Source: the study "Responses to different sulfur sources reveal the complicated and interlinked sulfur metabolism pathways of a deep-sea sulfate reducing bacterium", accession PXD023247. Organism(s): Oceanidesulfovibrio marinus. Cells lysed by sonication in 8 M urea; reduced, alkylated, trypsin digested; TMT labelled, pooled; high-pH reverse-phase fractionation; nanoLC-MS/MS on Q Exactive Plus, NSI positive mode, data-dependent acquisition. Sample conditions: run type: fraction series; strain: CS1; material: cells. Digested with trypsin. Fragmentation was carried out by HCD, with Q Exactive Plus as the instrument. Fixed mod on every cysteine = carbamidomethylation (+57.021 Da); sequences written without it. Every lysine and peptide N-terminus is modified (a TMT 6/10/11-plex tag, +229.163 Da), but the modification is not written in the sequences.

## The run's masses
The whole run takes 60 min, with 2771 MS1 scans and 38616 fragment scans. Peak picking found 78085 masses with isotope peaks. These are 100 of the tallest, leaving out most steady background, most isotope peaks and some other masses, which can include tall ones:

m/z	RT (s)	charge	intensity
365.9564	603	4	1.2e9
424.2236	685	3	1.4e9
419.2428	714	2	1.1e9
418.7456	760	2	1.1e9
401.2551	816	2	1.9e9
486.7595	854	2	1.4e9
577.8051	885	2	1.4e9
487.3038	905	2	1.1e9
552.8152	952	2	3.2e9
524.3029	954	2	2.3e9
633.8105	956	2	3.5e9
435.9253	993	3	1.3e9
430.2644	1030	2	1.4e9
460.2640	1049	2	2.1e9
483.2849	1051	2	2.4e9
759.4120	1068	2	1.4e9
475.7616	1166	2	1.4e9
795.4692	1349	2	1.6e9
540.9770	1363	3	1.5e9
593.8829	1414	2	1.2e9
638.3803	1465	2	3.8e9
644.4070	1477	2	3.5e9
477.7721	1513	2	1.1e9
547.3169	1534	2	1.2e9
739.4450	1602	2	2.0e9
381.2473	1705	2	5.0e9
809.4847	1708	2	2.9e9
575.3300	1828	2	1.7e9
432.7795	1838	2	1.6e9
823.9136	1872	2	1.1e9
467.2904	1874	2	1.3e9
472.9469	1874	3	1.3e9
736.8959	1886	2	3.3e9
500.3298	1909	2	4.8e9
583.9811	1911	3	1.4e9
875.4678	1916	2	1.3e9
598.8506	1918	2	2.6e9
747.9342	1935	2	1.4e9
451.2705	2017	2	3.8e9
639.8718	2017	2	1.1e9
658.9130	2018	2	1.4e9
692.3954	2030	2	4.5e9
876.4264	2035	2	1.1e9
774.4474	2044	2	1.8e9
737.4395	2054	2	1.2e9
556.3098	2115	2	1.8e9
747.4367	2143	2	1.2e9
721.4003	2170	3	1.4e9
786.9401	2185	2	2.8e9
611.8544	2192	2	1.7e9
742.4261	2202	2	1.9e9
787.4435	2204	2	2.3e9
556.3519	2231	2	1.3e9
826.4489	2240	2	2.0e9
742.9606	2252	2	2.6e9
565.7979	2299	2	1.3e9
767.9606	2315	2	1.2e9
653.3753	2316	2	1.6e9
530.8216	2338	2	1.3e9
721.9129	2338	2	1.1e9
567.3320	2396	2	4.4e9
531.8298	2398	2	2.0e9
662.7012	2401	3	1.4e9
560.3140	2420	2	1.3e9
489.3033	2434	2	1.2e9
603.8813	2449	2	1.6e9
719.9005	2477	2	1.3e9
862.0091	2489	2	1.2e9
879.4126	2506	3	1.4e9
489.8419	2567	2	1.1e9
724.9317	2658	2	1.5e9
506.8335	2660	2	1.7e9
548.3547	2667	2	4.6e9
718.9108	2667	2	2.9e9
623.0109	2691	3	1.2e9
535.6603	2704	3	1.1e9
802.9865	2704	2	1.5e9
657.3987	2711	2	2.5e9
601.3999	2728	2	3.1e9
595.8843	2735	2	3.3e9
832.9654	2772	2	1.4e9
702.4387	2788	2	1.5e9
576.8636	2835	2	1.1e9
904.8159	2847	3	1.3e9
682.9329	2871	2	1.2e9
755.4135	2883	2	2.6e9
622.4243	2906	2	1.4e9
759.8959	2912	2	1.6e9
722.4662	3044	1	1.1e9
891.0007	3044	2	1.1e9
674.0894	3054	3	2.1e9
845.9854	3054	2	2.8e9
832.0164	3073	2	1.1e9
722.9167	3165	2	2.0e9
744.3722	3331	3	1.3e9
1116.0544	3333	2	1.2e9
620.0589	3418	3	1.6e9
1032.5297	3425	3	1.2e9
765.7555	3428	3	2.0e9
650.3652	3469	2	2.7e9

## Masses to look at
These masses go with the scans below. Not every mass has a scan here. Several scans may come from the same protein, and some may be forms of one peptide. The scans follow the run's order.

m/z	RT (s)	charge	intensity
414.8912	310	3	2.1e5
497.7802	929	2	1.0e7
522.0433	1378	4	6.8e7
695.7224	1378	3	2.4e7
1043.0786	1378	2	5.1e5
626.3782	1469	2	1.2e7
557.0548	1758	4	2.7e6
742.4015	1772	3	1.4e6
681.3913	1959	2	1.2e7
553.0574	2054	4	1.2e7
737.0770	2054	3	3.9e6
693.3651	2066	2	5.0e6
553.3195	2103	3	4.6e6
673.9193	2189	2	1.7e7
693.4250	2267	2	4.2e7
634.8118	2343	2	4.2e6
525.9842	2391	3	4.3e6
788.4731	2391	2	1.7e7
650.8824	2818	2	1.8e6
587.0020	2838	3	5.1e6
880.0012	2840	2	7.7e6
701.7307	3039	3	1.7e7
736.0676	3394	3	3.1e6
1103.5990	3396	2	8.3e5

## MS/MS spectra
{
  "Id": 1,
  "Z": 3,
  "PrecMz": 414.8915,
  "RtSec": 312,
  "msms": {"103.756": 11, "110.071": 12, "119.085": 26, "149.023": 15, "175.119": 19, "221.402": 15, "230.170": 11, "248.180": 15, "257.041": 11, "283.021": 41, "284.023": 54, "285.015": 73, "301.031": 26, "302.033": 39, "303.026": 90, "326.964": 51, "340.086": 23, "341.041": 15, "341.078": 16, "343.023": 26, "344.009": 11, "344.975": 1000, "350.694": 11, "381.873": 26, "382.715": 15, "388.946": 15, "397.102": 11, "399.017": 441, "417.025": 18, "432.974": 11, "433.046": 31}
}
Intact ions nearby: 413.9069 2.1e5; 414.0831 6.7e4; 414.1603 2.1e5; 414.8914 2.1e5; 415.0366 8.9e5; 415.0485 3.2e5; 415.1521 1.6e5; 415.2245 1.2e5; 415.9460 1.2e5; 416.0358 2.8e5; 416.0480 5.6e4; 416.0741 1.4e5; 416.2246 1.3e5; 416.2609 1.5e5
Peaks accounted for: no assignments
Peptide call: unknown

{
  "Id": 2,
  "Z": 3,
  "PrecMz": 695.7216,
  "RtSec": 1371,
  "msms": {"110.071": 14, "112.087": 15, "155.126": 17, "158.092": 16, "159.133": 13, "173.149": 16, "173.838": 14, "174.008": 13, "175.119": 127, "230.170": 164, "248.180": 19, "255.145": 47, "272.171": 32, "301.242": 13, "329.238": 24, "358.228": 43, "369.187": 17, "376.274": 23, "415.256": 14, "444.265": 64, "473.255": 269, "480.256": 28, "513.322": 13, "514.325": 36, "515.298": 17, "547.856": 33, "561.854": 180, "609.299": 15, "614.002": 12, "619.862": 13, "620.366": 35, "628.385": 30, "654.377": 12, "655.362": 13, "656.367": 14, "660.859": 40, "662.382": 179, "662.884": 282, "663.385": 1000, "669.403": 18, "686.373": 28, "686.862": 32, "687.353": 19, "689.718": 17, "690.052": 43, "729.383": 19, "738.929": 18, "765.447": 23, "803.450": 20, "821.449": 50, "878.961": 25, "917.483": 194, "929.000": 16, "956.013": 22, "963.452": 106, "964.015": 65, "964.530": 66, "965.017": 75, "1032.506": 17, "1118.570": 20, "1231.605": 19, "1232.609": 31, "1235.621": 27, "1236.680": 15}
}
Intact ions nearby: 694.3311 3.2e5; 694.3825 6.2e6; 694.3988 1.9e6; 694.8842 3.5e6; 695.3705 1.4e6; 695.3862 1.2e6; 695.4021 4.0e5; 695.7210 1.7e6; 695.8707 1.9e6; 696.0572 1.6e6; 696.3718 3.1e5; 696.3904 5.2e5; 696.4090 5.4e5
Peaks accounted for: y1+ +R at 175.12, y4+ +YAA at 480.26, y5+ +E at 609.30, y8+ +PQE at 963.45, y9++ +K at 660.86, y10++ +H at 729.38, y12++ +AL at 821.45, y13++ +D at 878.96, b1+ +V at 329.24, b2+ +D at 444.27, b3+ +A at 515.30, b4+ +L at 628.39, b5+ +H at 765.45, b6++ +K at 561.85, b9++ +PQE at 738.93, b10++ +E at 803.45, b13++ +YAA at 956.01, y1-NH3+ at 158.09, a1+ at 301.24, p-H2O+++ at 689.72, immonium H at 110.07, immonium R-NH3 at 112.09, intact tag at 230.17
Peptide call: VDALHKPQEEYAAR 99%

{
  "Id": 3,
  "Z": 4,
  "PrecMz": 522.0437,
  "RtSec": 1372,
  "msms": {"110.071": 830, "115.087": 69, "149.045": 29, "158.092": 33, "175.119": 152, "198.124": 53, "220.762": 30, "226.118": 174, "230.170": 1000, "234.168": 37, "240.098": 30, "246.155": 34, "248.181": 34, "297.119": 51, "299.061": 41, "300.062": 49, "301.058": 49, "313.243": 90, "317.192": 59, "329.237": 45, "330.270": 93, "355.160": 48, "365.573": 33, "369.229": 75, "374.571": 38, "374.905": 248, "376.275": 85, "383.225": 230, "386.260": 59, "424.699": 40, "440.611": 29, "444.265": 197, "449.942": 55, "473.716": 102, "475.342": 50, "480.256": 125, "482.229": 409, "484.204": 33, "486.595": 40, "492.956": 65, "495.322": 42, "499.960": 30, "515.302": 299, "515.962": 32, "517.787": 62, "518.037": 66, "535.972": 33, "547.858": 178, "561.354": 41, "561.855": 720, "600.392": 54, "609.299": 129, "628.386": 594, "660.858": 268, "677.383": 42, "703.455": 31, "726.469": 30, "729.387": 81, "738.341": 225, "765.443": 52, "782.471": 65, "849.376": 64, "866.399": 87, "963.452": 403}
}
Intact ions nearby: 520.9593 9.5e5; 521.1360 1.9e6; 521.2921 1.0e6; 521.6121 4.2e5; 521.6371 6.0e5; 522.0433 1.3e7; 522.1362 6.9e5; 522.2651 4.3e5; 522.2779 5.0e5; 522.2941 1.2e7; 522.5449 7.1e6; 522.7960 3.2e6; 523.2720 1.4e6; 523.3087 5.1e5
The same neutral mass as scan 2, at another charge and at about the same time. The peaks in common include scan 2's b5+, b6++, y1+, y4+, y5+, y8+, y9++ and y10++.
Peaks accounted for: y1+ +R at 175.12, y2+ +A at 246.16, y3+ +A at 317.19, y4+ +Y at 480.26, y5+ +E at 609.30, y6+ +E at 738.34, y7+ +Q at 866.40, y8+ +P at 963.45, y8++ at 482.23, y9++ +K at 660.86, y10++ +H at 729.39, y10+++ at 486.60, b1+ +V at 329.24, b2+ +D at 444.27, b3+ +A at 515.30, b4+ +L at 628.39, b5+ +H at 765.44, b5++ at 383.23, b6++ +K at 561.86, b6+++ at 374.91, b8+++ +PQ at 449.94, b9+++ +E at 492.96, b10+++ +E at 535.97, y1-NH3+ at 158.09, y7-NH3+ at 849.38, y7-H2O++ at 424.70, y8-NH3++ at 473.72, a4+ at 600.39, p-NH3++++ at 517.79, int(PQ-CO) at 198.12, int(PQ) at 226.12, int(PQE) at 355.16, int(PQEE) at 484.20, int(HK) at 495.32, immonium H at 110.07, intact tag at 230.17, p-NH3++++ 13C at 518.04
Peptide call: VDALHKPQEEYAAR 99%

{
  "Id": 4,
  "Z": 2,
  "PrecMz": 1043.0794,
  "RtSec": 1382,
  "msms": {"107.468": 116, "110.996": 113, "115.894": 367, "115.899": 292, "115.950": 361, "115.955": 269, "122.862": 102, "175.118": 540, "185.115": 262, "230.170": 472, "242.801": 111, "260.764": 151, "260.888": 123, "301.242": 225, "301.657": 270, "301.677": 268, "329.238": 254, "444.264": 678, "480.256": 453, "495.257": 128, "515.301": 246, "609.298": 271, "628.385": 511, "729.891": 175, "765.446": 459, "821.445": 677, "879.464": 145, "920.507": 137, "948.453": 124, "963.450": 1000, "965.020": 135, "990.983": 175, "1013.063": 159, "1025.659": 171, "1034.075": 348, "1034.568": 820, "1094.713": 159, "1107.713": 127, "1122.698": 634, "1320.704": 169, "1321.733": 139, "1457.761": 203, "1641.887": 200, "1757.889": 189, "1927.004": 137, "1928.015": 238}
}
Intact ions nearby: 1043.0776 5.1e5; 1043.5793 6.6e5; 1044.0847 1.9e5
The same neutral mass as scan 2, in a different charge state and at about the same time. Shared peaks include scan 2's b3+, b4+, b5+, y1+, y4+, y5+, y8+ and y12++.
Peaks accounted for: y1+ +R at 175.12, y4+ +YAA at 480.26, y5+ +E at 609.30, y8+ +PQE at 963.45, y9+ +K at 1320.70, y10+ +H at 1457.76, y12+ +AL at 1641.89, y12++ at 821.45, b1+ +V at 329.24, b2+ +D at 444.26, b3+ +A at 515.30, b4+ +L at 628.39, b5+ +H at 765.45, b6+ +K at 1122.70, b12++ at 920.51, a1+ at 301.24, a6+ at 1094.71, p-H2O++ at 1034.08, p-NH3++ at 1034.57, intact tag at 230.17
Peptide call: VDALHKPQEEYAAR 99%

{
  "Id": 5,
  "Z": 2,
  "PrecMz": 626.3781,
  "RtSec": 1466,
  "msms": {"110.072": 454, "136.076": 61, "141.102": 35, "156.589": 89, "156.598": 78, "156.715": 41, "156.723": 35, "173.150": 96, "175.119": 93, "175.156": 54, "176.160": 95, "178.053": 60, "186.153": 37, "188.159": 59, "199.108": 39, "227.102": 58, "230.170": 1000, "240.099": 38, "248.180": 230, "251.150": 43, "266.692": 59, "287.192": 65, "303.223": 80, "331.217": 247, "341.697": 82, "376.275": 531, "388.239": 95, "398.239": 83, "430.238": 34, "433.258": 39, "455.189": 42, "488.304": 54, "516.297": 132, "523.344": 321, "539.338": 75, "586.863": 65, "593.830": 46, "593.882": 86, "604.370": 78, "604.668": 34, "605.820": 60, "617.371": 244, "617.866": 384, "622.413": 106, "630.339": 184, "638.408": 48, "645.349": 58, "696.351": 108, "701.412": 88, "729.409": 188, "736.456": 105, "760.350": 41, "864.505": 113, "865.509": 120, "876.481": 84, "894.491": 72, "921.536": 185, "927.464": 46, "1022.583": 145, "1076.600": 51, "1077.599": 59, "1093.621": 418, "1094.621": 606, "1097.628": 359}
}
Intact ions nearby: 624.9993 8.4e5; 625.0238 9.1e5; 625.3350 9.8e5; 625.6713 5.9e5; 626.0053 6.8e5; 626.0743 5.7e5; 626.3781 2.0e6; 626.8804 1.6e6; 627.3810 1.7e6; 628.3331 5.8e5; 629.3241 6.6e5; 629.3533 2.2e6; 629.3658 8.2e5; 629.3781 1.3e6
Peaks accounted for: y1+ +K at 376.28, y2+ +F at 523.34, y3+ +V at 622.41, y4+ +N at 736.46, y5+ +Q at 864.51, y6+ +G at 921.54, b1+ +T at 331.22, b2+ +G at 388.24, b3+ +Q at 516.30, b4+ +N at 630.34, b5+ +V at 729.41, b6+ +F at 876.48, a1+ at 303.22, a3+ at 488.30, a5+ at 701.41, p-H2O++ at 617.37, p-NH3++ at 617.87, intact tag at 230.17, y5+ 13C at 865.51
Peptide call: TGQNVFK 99%

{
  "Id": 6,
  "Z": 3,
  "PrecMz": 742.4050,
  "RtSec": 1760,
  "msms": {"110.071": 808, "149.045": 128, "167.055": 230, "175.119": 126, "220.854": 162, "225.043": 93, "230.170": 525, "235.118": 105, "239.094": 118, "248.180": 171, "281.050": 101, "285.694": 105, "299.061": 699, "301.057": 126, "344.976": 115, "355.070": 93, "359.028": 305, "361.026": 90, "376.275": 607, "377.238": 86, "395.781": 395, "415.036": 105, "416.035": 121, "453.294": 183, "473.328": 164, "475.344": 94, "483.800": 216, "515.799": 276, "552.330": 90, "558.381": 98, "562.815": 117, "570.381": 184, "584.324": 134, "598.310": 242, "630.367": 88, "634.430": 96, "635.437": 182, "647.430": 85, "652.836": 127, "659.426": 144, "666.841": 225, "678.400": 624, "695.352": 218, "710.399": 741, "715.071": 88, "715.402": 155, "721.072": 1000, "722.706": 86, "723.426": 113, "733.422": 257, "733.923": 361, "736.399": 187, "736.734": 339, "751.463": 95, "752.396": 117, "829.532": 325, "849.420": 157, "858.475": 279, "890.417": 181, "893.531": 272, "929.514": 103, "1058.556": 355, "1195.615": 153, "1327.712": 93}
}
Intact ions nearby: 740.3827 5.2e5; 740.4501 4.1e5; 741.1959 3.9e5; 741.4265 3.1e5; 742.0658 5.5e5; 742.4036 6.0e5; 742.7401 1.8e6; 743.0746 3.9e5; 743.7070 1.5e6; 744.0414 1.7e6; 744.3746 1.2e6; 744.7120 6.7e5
Peaks accounted for: y1+ +K at 376.28, y2+ +V at 475.34, y4+ +TM(ox) at 723.43, y6+ +GL at 893.53, y7++ +H at 515.80, y8++ +H at 584.32, b4+ at 630.37, b6+ +LD at 858.48, b7+ +A at 929.51, b8+ +E at 1058.56, b9+ +H at 1195.62, b9++ at 598.31, b10++ +H at 666.84, b11++ +G at 695.35, y3-CH4SO+ at 558.38, y4-CH4SO+ at 659.43, y6-CH4SO+ at 829.53, y7-CH4SO++ at 483.80, y8-CH4SO++ at 552.33, p-CH4SO+++ at 721.07, p-H2O+++ at 736.40, p-NH3+++ at 736.73, immonium H at 110.07, intact tag at 230.17
Peptide call: AETVLDAEHHGLTM(ox)VK 99%

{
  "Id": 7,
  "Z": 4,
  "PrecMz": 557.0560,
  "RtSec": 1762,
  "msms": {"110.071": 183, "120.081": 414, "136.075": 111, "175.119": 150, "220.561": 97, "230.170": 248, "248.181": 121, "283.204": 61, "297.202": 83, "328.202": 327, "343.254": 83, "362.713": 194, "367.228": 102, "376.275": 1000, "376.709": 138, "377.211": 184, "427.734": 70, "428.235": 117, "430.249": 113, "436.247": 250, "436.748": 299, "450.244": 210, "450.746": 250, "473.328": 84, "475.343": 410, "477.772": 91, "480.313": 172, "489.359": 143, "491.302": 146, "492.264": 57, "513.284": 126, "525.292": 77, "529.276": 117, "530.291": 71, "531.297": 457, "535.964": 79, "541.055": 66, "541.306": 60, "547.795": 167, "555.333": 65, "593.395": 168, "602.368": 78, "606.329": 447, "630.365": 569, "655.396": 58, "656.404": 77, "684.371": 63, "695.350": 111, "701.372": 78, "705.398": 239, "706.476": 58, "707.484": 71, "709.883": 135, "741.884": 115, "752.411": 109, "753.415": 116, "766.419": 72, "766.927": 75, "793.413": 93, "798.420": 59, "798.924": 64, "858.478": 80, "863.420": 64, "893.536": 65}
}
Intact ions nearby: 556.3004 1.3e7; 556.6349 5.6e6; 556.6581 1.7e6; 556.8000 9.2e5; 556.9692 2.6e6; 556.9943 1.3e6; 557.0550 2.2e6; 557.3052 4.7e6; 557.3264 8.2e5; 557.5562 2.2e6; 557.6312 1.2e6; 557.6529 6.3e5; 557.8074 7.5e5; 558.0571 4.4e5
The same neutral mass as scan 6, at another charge and at about the same time. The peaks in common include scan 6's b4+, b6+, b11++, y1+, y2+ and y6+.
Peaks accounted for: y1+ +K at 376.28, y2+ +V at 475.34, y6+ at 893.54, y10++ at 684.37, y11++ +D at 741.88, y12++ +L at 798.42, b2+ +AE at 430.25, b3+ +T at 531.30, b4+ +V at 630.37, b6+ +LD at 858.48, b11++ at 695.35, y11-CH4SO++ at 709.88, y12-CH4SO++ at 766.42, b3-H2O+ at 513.28, b13-H2O++ at 793.41, a4+ at 602.37, p-CH4SO++++ at 541.06, immonium H at 110.07, intact tag at 230.17, p-CH4SO++++ 13C at 541.31, y12-CH4SO++ 13C at 766.93, y12++ 13C at 798.92
Peptide call: AETVLDAEHHGLTM(ox)VK 99%

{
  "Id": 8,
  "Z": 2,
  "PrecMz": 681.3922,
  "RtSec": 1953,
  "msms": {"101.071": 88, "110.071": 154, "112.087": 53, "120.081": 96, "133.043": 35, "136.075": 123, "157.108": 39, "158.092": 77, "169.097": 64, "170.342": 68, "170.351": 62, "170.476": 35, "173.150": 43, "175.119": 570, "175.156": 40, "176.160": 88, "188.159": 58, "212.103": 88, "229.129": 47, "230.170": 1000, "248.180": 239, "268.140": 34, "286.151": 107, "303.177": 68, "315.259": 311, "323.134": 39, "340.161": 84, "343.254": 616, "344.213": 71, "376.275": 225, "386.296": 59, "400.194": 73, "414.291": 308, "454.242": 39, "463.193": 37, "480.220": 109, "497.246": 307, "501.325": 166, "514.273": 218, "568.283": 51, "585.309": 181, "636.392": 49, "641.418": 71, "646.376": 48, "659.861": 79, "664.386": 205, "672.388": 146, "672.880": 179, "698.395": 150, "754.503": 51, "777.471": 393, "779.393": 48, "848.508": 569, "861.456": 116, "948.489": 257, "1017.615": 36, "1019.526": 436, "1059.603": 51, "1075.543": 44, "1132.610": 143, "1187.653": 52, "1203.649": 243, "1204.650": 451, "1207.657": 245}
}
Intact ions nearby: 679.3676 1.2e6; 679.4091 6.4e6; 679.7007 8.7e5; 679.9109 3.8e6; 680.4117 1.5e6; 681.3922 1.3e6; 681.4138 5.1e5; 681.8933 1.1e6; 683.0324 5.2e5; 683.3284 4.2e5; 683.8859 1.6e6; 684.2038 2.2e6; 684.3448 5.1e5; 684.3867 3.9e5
Peaks accounted for: y1+ +R at 175.12, y2+ +Q at 303.18, y4+ +PN at 514.27, y5+ +A at 585.31, y6+ +L at 698.40, y7+ +Y at 861.46, y8+ +S at 948.49, y9+ +A at 1019.53, b1+ +L at 343.25, b2+ +A at 414.29, b3+ +S at 501.33, b4+ +Y at 664.39, b5+ +L at 777.47, b6+ +A at 848.51, b8+ +PN at 1059.60, b9+ +Q at 1187.65, y1-H2O+ at 157.11, y1-NH3+ at 158.09, y2-NH3+ at 286.15, y3-NH3+ at 400.19, y4-NH3+ at 497.25, y5-NH3+ at 568.28, b4-H2O+ at 646.38, a1+ at 315.26, a2+ at 386.30, a4+ at 636.39, p-H2O++ at 672.39, p-NH3++ at 672.88, int(AP) at 169.10, int(PN) at 212.10, int(PNQ) at 340.16, immonium Q at 101.07, immonium R-NH3 at 112.09, immonium Y at 136.08, intact tag at 230.17
Peptide call: LASYLAPNQR 99%

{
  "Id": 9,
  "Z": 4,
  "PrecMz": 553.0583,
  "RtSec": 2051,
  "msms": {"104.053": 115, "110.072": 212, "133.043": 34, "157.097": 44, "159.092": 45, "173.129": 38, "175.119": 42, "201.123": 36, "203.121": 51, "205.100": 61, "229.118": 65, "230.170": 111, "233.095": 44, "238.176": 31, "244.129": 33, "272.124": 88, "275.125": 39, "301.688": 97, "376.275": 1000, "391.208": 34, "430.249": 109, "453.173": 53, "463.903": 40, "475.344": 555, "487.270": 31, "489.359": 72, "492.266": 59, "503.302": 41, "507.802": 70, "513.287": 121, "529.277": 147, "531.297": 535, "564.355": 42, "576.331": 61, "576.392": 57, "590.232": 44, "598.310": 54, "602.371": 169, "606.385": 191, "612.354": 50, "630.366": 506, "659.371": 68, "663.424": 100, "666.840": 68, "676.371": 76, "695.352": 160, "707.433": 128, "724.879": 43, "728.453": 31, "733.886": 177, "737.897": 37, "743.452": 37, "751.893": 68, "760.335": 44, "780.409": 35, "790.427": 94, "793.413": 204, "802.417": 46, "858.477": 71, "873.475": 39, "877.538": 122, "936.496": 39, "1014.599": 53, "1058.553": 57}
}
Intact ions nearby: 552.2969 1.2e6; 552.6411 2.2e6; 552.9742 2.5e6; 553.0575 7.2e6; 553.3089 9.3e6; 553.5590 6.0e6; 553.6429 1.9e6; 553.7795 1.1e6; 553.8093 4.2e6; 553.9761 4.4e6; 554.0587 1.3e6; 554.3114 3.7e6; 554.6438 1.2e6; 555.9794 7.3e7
Compared with scan 6, the neutral mass is about 15.99 Da lighter. Recurring here: that scan's b4+, b6+, b8+, b9++, b10++, b11++, y1+ and y2+. Moved by the same mass, divided by the ion's charge: scan 6's y4+ to 707.43, y6+ to 877.54, y7++ to 507.80, y8++ to 576.33.
Peaks accounted for: y1+ +K at 376.28, y2+ +V at 475.34, y2++ at 238.18, y3+ +M at 606.39, y4+ +T at 707.43, y6+ +GL at 877.54, y7+ +H at 1014.60, y7++ at 507.80, y8++ +H at 576.33, y10++ +AE at 676.37, y11++ +D at 733.89, y12++ +L at 790.43, b2+ +AE at 430.25, b3+ +T at 531.30, b4+ +V at 630.37, b5+ +L at 743.45, b6+ +D at 858.48, b8+ +AE at 1058.55, b9++ +H at 598.31, b10++ +H at 666.84, b11++ +G at 695.35, b11+++ at 463.90, b12++ +L at 751.89, b13++ +T at 802.42, y11-H2O++ at 724.88, b3-H2O+ at 513.29, b4-H2O+ at 612.35, b13-H2O++ at 793.41, a3+ at 503.30, a4+ at 602.37, int(TV-CO) at 173.13, int(TV) at 201.12, int(TM-CO) at 205.10, int(LD) at 229.12, int(TM) at 233.10, int(HH) at 275.13, int(DAEH) at 453.17, immonium M at 104.05, immonium H at 110.07, intact tag at 230.17
Peptide call: AETVLDAEHHGLTMVK 99%

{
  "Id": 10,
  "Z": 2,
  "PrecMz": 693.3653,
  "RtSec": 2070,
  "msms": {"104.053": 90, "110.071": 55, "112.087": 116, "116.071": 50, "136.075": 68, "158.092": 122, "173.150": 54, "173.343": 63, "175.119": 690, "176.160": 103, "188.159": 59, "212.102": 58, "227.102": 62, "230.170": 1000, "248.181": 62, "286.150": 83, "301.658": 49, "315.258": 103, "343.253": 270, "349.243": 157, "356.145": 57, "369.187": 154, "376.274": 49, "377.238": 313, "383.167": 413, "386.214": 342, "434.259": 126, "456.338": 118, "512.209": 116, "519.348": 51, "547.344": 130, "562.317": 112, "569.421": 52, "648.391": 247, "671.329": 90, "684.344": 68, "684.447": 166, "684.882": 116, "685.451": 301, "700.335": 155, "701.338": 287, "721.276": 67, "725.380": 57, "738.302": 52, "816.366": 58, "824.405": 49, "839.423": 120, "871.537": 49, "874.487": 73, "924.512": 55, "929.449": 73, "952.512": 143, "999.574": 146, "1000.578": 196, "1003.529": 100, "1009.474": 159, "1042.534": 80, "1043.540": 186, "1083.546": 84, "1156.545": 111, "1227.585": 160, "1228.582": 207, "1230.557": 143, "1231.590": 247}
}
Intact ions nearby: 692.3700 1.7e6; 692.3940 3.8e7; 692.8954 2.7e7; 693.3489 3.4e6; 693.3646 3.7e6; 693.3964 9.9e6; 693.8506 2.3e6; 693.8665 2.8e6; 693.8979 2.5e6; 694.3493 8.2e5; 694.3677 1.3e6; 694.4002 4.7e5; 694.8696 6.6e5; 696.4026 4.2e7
Peaks accounted for: y1+ +R at 175.12, y6+ at 824.41, b1+ +F at 377.24, b2+ +G at 434.26, b3+ +Q at 562.32, b4+ +Y at 725.38, b5+ +N at 839.42, b6+ +L at 952.51, b7+ +M at 1083.55, y1-NH3+ at 158.09, y2-NH3+ at 286.15, a1+ at 349.24, a6+ at 924.51, immonium M at 104.05, immonium R-NH3 at 112.09, immonium Y at 136.08, intact tag at 230.17
Peptide call: FGQYNLMQR 99%
Likely also present: LLLDANEPNR [z=2] - y3+ at 386.21, b2+ at 456.34, b3+ at 569.42, b4+ at 684.45, y6+ at 700.34

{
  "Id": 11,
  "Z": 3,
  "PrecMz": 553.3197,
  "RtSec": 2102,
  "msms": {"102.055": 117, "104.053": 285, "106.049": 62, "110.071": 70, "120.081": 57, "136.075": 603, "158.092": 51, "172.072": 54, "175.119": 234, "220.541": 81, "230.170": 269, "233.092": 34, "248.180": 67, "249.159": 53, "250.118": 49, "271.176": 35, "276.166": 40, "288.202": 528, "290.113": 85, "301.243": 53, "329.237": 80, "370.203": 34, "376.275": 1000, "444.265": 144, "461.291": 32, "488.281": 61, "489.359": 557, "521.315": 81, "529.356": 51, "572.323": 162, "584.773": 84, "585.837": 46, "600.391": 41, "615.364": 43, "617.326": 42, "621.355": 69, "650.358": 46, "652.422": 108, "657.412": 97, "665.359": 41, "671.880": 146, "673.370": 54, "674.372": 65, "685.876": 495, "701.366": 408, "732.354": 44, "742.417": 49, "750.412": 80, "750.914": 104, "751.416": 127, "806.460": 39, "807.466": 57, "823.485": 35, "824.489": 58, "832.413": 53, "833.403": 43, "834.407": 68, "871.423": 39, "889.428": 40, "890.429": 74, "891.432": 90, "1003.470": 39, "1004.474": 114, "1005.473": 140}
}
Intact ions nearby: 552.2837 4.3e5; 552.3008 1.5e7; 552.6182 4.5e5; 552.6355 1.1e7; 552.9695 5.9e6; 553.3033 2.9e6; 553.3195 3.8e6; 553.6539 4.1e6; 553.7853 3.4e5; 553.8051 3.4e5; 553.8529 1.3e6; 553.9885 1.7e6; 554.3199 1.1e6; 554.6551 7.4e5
Peaks accounted for: y1+ +R at 175.12, y2+ +L at 288.20, y4+ +AE at 488.28, y5+ +E at 617.33, y6+ +D at 732.35, y12++ at 665.36, b1+ +V at 329.24, b3+ +SL at 529.36, b4+ +A at 600.39, b5+ +G at 657.41, b8++ +LRD at 521.32, b9++ +E at 585.84, b10++ +A at 621.36, b11++ +E at 685.88, b12++ +L at 742.42, y1-NH3+ at 158.09, y2-NH3+ at 271.18, y7-NH3+ at 871.42, a1+ at 301.24, immonium E at 102.06, intact tag at 230.17
Peptide call: VSLAGLRDEAELR 99%

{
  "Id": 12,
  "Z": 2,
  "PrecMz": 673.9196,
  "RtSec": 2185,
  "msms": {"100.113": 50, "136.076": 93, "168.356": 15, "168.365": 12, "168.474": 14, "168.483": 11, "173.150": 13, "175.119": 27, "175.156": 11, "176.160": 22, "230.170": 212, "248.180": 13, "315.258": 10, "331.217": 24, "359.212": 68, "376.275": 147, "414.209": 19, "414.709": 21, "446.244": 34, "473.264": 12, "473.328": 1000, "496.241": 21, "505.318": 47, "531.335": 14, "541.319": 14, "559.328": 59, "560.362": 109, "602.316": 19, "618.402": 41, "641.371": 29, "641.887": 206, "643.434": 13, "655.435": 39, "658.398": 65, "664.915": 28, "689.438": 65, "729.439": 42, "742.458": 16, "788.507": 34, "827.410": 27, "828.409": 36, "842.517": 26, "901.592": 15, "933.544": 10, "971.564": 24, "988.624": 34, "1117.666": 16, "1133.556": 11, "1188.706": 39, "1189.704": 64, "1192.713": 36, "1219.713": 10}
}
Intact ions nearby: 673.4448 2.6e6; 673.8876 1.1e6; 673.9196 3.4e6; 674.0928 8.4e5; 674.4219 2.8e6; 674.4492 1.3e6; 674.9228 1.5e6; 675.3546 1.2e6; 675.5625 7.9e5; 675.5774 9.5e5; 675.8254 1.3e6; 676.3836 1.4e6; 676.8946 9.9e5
Peaks accounted for: y1+ +K at 376.28, y2+ +E at 505.32, y3+ +L at 618.40, y4+ +A at 689.44, y5+ +V at 788.51, y6+ +L at 901.59, y7+ +S at 988.62, b1+ +E at 359.21, b2+ +S at 446.24, b3+ +L at 559.33, b4+ +V at 658.40, b5+ +A at 729.44, b6+ +L at 842.52, b7+ +E at 971.56, b3-H2O+ at 541.32, a1+ at 331.22, a3+ at 531.34, p-H2O++ at 664.92, intact tag at 230.17
Peptide call: ESLVALEK 99%

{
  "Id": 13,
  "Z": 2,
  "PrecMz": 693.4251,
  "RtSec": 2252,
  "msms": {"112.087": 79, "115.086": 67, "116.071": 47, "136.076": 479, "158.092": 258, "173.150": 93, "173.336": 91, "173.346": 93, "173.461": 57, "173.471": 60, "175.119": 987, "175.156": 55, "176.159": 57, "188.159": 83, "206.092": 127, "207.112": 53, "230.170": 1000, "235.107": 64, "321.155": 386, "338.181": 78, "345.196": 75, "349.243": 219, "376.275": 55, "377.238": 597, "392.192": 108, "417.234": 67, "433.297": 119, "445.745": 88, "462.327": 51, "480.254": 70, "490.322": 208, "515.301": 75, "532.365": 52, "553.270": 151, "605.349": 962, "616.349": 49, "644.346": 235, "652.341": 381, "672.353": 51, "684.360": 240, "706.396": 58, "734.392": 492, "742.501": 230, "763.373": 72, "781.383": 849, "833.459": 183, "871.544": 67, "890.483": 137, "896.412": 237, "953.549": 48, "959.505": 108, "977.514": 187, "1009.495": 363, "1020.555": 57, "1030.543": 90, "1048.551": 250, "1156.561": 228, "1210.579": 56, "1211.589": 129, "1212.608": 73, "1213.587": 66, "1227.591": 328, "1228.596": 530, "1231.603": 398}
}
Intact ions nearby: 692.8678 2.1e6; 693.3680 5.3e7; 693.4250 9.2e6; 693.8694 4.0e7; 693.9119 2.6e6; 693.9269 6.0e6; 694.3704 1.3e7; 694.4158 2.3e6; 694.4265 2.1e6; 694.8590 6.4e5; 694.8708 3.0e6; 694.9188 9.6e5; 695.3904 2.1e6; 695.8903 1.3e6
Peaks accounted for: y1+ +K at 376.28, y2+ +G at 433.30, y3+ +V at 532.37, y5+ +PL at 742.50, y6+ +E at 871.54, b1+ +N(deam) at 345.20, b3+ +GL at 515.30, b4+ +E at 644.35, b7+ +PLV at 953.55, a4+ at 616.35, intact tag at 230.17
Peptide call: N(deam)GLEPLVGK 75%

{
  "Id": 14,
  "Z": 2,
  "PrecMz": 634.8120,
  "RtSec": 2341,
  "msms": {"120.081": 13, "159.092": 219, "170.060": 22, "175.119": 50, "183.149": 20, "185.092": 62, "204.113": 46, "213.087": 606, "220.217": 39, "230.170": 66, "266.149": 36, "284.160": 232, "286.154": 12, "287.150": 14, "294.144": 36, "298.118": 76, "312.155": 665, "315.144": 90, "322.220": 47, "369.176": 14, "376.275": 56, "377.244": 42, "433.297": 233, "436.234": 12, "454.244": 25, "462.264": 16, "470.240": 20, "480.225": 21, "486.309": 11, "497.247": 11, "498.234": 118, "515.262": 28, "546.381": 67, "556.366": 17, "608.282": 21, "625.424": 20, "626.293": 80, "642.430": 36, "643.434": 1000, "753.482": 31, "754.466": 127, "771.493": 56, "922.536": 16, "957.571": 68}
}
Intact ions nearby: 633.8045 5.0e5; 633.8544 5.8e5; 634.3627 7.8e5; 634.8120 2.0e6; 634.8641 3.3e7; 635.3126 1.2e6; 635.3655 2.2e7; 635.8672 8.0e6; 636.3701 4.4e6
Peaks accounted for: y1+ +R at 175.12, p-NH3++ at 626.29, immonium F at 120.08, intact tag at 230.17
Peptide call: YEYFFDR 60%

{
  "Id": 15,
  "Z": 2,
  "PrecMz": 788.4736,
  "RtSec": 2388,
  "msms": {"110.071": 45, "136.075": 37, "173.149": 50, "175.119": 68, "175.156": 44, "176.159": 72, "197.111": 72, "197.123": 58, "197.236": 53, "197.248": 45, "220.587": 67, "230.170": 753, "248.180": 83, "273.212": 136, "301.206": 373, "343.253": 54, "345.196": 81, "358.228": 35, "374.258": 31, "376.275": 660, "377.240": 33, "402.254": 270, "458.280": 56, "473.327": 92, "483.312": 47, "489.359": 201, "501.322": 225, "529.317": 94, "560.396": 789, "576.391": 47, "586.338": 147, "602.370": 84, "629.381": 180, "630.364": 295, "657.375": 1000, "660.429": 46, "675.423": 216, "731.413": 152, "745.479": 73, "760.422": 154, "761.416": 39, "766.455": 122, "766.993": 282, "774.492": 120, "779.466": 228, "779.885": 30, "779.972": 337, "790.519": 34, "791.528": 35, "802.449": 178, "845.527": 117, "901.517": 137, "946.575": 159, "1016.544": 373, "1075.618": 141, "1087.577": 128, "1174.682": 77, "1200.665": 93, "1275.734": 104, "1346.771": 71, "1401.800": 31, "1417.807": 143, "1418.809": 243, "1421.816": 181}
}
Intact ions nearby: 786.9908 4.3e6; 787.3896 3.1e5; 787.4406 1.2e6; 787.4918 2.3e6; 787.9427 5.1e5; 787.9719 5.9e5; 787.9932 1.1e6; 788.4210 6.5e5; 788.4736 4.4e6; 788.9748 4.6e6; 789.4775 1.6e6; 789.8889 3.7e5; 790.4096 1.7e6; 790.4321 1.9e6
Peaks accounted for: y1+ +K at 376.28, y2+ +L at 489.36, y3+ +A at 560.40, y4+ +D at 675.42, y5+ +V at 774.49, y6+ +A at 845.53, y7+ +T at 946.58, y8+ +E at 1075.62, y9+ +V at 1174.68, y10+ +T at 1275.73, b1+ +A at 301.21, b2+ +T at 402.25, b3+ +V at 501.32, b4+ +E at 630.36, b5+ +T at 731.41, b6+ +A at 802.45, b7+ +V at 901.52, b8+ +D at 1016.54, b9+ +A at 1087.58, b10+ +L at 1200.67, b3-H2O+ at 483.31, a1+ at 273.21, a2+ at 374.26, a3+ at 473.33, a4+ at 602.37, p-H2O++ at 779.47, intact tag at 230.17, p-H2O++ 13C at 779.97
Peptide call: ATVETAVDALK 99%

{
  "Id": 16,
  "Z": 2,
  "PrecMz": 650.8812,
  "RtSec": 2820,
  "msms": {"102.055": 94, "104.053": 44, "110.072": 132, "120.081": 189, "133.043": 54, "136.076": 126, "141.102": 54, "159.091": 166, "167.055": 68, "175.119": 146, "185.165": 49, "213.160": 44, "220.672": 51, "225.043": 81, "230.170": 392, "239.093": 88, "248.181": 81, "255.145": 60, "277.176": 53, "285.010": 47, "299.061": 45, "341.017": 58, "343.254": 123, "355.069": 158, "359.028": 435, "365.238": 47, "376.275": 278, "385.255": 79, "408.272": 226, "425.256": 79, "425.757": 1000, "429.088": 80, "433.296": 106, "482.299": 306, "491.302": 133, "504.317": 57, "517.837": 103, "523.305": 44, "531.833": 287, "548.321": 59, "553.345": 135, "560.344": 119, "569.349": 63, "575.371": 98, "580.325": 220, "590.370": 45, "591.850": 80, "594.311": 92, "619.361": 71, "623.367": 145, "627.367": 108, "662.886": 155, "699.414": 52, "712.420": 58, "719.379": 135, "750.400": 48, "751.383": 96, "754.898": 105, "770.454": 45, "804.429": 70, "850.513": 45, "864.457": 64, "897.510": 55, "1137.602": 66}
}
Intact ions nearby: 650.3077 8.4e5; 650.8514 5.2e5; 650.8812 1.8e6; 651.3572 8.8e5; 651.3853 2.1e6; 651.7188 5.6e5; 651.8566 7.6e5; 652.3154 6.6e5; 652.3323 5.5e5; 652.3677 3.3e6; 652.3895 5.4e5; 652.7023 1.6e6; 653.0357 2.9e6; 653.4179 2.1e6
Peaks accounted for: no assignments
Peptide call: unidentified

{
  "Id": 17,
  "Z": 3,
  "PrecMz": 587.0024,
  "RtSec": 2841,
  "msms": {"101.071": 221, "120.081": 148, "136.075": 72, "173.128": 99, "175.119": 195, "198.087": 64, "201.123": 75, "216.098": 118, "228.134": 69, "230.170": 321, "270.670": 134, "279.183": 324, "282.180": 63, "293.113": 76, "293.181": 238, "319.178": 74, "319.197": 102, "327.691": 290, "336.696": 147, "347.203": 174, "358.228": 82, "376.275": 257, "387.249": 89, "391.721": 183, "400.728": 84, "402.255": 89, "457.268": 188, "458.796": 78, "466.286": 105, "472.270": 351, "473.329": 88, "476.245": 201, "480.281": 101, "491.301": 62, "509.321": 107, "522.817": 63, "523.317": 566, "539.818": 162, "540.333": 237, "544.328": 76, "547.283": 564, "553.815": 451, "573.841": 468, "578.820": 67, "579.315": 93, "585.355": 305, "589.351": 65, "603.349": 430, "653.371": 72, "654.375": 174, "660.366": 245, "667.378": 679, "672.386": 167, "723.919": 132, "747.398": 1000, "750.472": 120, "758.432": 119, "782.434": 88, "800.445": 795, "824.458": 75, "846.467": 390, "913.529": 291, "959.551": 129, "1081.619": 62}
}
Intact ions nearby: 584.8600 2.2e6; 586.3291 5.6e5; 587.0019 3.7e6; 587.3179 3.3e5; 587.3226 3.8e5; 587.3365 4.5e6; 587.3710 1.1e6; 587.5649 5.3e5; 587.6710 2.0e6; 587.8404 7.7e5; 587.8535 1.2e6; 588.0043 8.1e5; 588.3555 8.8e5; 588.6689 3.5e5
Peaks accounted for: y1+ +R at 175.12, y3+ +TA at 347.20, y4+ +E at 476.25, y5+ +A at 547.28, y6+ +L at 660.37, y7+ +S at 747.40, y8+ +V at 846.47, y9+ +L at 959.55, y9++ at 480.28, b1+ +Q at 358.23, b2+ +N at 472.27, b3+ +I at 585.36, b4+ +S at 672.39, b5+ +Q at 800.45, b6+ +L at 913.53, y11-H2O++ at 578.82, y11-NH3++ at 579.32, b4-H2O+ at 654.38, b5-H2O+ at 782.43, b8-H2O+ at 1081.62, int(IS-CO) at 173.13, int(SQ-H2O) at 198.09, int(IS) at 201.12, int(SQ) at 216.10, int(NI) at 228.13, immonium Q at 101.07, intact tag at 230.17
Peptide call: QNISQLVSLAETAR 99%

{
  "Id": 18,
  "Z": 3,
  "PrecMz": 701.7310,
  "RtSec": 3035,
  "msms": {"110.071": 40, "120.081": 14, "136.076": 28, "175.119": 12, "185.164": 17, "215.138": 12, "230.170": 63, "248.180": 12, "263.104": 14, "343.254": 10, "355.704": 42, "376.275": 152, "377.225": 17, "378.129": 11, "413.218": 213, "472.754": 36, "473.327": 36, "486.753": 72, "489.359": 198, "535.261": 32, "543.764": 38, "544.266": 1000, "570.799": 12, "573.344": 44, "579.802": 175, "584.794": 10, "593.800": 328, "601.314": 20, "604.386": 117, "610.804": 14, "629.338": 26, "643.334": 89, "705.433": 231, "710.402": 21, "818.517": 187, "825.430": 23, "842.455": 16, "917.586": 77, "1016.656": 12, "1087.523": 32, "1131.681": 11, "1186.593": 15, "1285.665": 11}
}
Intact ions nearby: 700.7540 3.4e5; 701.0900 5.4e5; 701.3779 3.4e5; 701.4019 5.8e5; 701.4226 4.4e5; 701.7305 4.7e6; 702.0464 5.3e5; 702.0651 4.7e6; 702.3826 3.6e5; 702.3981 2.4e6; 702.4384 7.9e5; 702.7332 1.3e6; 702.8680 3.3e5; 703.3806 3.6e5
Peaks accounted for: y1+ +K at 376.28, y2+ +L at 489.36, y3+ +D at 604.39, y4+ +T at 705.43, y5+ +I at 818.52, y6+ +V at 917.59, y7+ +V at 1016.66, y8+ +D at 1131.68, b1+ +L at 343.25, b3+ +TE at 573.34, b4+ +H at 710.40, b4++ at 355.70, b5+ +D at 825.43, b5++ at 413.22, b6++ +F at 486.75, b7+ +D at 1087.52, b7++ at 544.27, b8+ +V at 1186.59, b8++ at 593.80, b9+ +V at 1285.67, b9++ at 643.33, b7-H2O++ at 535.26, b8-H2O++ at 584.79, int(IT) at 215.14, int(DF) at 263.10, int(DFD) at 378.13, immonium H at 110.07, immonium F at 120.08, intact tag at 230.17
Peptide call: LTEHDFDVVITDLK 99%

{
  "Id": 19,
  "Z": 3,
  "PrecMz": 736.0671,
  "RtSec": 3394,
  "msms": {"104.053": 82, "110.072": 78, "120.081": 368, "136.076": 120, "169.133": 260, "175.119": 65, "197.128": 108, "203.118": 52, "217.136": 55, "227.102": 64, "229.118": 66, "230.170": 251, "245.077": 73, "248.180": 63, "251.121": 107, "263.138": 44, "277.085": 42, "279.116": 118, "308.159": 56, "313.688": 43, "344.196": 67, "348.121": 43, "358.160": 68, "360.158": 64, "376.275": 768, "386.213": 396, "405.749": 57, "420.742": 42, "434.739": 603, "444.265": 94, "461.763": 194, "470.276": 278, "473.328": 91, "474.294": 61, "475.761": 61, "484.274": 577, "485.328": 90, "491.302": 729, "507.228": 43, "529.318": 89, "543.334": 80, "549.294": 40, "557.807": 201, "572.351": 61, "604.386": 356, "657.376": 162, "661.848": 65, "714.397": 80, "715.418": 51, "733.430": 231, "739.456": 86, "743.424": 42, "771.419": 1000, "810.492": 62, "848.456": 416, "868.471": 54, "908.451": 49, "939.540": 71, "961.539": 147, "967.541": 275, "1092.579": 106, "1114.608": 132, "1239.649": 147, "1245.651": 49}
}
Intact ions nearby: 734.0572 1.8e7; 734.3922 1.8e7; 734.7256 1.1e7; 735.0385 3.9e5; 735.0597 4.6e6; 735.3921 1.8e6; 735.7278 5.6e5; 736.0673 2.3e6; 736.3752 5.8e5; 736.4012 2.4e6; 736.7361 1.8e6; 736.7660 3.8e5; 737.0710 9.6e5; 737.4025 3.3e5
Peaks accounted for: y1+ +K at 376.28, y2+ +D at 491.30, y3+ +I at 604.39, y4+ +E at 733.43, y5+ +D at 848.46, y6+ +L at 961.54, y7+ +M at 1092.58, y8+ +F at 1239.65, b2+ +VD at 444.27, b3+ +V at 543.33, b4+ +N at 657.38, b5+ +N at 771.42, b6+ +P at 868.47, b7+ +V at 967.54, b8+ +F at 1114.61, b9+ +M at 1245.65, y4-H2O+ at 715.42, a5+ at 743.42, a7+ at 939.54, int(PV-CO) at 169.13, int(PV) at 197.13, int(LD) at 229.12, int(DE) at 245.08, int(FM-CO) at 251.12, int(FM) at 279.12, int(PVF) at 344.20, int(LDE) at 358.16, int(MLD) at 360.16, int(FMLD) at 507.23, immonium M at 104.05, immonium F at 120.08, intact tag at 230.17
Peptide call: VDVNNPVFMLDEIDK 99%

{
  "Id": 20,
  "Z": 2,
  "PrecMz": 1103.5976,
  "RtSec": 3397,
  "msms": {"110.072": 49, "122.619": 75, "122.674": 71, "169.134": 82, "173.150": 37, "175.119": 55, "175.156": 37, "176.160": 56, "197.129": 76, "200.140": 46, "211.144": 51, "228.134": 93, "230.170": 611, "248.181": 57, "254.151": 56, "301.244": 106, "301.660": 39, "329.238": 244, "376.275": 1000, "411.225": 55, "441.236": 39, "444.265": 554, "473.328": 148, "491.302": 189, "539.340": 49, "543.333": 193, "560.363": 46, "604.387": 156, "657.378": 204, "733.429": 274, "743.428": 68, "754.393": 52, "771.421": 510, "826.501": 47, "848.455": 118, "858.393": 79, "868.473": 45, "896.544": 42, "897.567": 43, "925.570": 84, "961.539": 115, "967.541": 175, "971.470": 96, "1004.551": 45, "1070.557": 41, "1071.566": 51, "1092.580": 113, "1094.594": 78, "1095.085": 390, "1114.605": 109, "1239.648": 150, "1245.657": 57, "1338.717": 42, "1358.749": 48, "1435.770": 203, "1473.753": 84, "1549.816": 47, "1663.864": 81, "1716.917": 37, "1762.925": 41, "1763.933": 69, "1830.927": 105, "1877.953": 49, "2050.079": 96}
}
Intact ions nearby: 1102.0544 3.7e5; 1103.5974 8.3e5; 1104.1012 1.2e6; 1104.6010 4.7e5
Same neutral mass as scan 19, in a different charge state and at about the same time. Recurring here: that scan's y1+, y2+, y3+, y4+, y5+, y6+, y7+ and y8+.
Peaks accounted for: y1+ +K at 376.28, y2+ +D at 491.30, y3+ +I at 604.39, y4+ +E at 733.43, y5+ +D at 848.46, y6+ +L at 961.54, y7+ +M at 1092.58, y8+ +F at 1239.65, y9+ +V at 1338.72, y10+ +P at 1435.77, y11+ +N at 1549.82, y12+ +N at 1663.86, y13+ +V at 1762.93, y14+ +D at 1877.95, b1+ +V at 329.24, b2+ +D at 444.27, b3+ +V at 543.33, b4+ +N at 657.38, b5+ +N at 771.42, b6+ +P at 868.47, b7+ +V at 967.54, b8+ +F at 1114.61, b9+ +M at 1245.66, b11+ +LD at 1473.75, b14+ +EID at 1830.93, b5-NH3+ at 754.39, a1+ at 301.24, a5+ at 743.43, p-H2O++ at 1094.59, p-NH3++ at 1095.09, int(PV-CO) at 169.13, int(PV) at 197.13, intact tag at 230.17, y13+ 13C at 1763.93
Peptide call: VDVNNPVFMLDEIDK 99%

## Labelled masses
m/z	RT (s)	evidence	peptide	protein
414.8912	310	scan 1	unknown	-
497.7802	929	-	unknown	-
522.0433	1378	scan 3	VDALHKPQEEYAAR	CoA protein activase (A0A6P1ZAP5)
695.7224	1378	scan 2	VDALHKPQEEYAAR	CoA protein activase (A0A6P1ZAP5)
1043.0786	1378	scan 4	VDALHKPQEEYAAR	CoA protein activase (A0A6P1ZAP5)
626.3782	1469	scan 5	TGQNVFK	Motility protein A (A0A6P1ZLR4)
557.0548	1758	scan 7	AETVLDAEHHGLTM(ox)VK	endopeptidase La (A0ABX6NI45)
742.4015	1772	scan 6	AETVLDAEHHGLTM(ox)VK	endopeptidase La (A0ABX6NI45)
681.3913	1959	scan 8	LASYLAPNQR	Motility protein A (A0A6P1ZLR4)
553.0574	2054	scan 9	AETVLDAEHHGLTMVK	endopeptidase La (A0ABX6NI45)
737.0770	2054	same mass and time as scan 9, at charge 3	AETVLDAEHHGLTMVK	endopeptidase La (A0ABX6NI45)
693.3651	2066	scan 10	FGQYNLMQR	CoA protein activase (A0A6P1ZAP5)
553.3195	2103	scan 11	VSLAGLRDEAELR	endopeptidase La (A0ABX6NI45)
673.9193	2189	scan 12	ESLVALEK	Motility protein A (A0A6P1ZLR4)
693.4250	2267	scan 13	N(deam)GLEPLVGK (uncertain)	CoA protein activase (A0A6P1ZAP5), if the peptide is right
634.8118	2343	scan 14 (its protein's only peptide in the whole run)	YEYFFDR (uncertain)	Flavodoxin family protein (A0ABX6NCP4), if the peptide is right (rests on one peptide)
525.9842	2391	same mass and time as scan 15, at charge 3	ATVETAVDALK	endopeptidase La (A0ABX6NI45)
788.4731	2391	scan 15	ATVETAVDALK	endopeptidase La (A0ABX6NI45)
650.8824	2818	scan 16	unknown	-
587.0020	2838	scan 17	QNISQLVSLAETAR	Motility protein A (A0A6P1ZLR4)
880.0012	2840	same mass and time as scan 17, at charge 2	QNISQLVSLAETAR	Motility protein A (A0A6P1ZLR4)
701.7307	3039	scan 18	LTEHDFDVVITDLK	endopeptidase La (A0ABX6NI45)
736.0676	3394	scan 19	VDVNNPVFMLDEIDK	endopeptidase La (A0ABX6NI45)
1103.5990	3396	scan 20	VDVNNPVFMLDEIDK	endopeptidase La (A0ABX6NI45)

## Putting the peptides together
- Scans 2, 3, 4 and 10: 2 peptides of CoA protein activase (DQK91_20115, A0A6P1ZAP5). These scans cover residues 662-675 and 1123-1131 of its 1433 residues. Scan 13 may belong here too.
- Scans 5, 8, 12 and 17: 4 peptides of Motility protein A (DQK91_02095, A0A6P1ZLR4). These scans cover residues 75-88, 90-97, 138-144 and 238-247 of its 250 residues.
- Scans 6, 7, 9, 11, 15, 18, 19 and 20: 5 peptides of endopeptidase La (E8L03_15900, A0ABX6NI45). These scans cover residues 86-101, 156-169, 198-208, 274-286 and 307-321 of its 672 residues.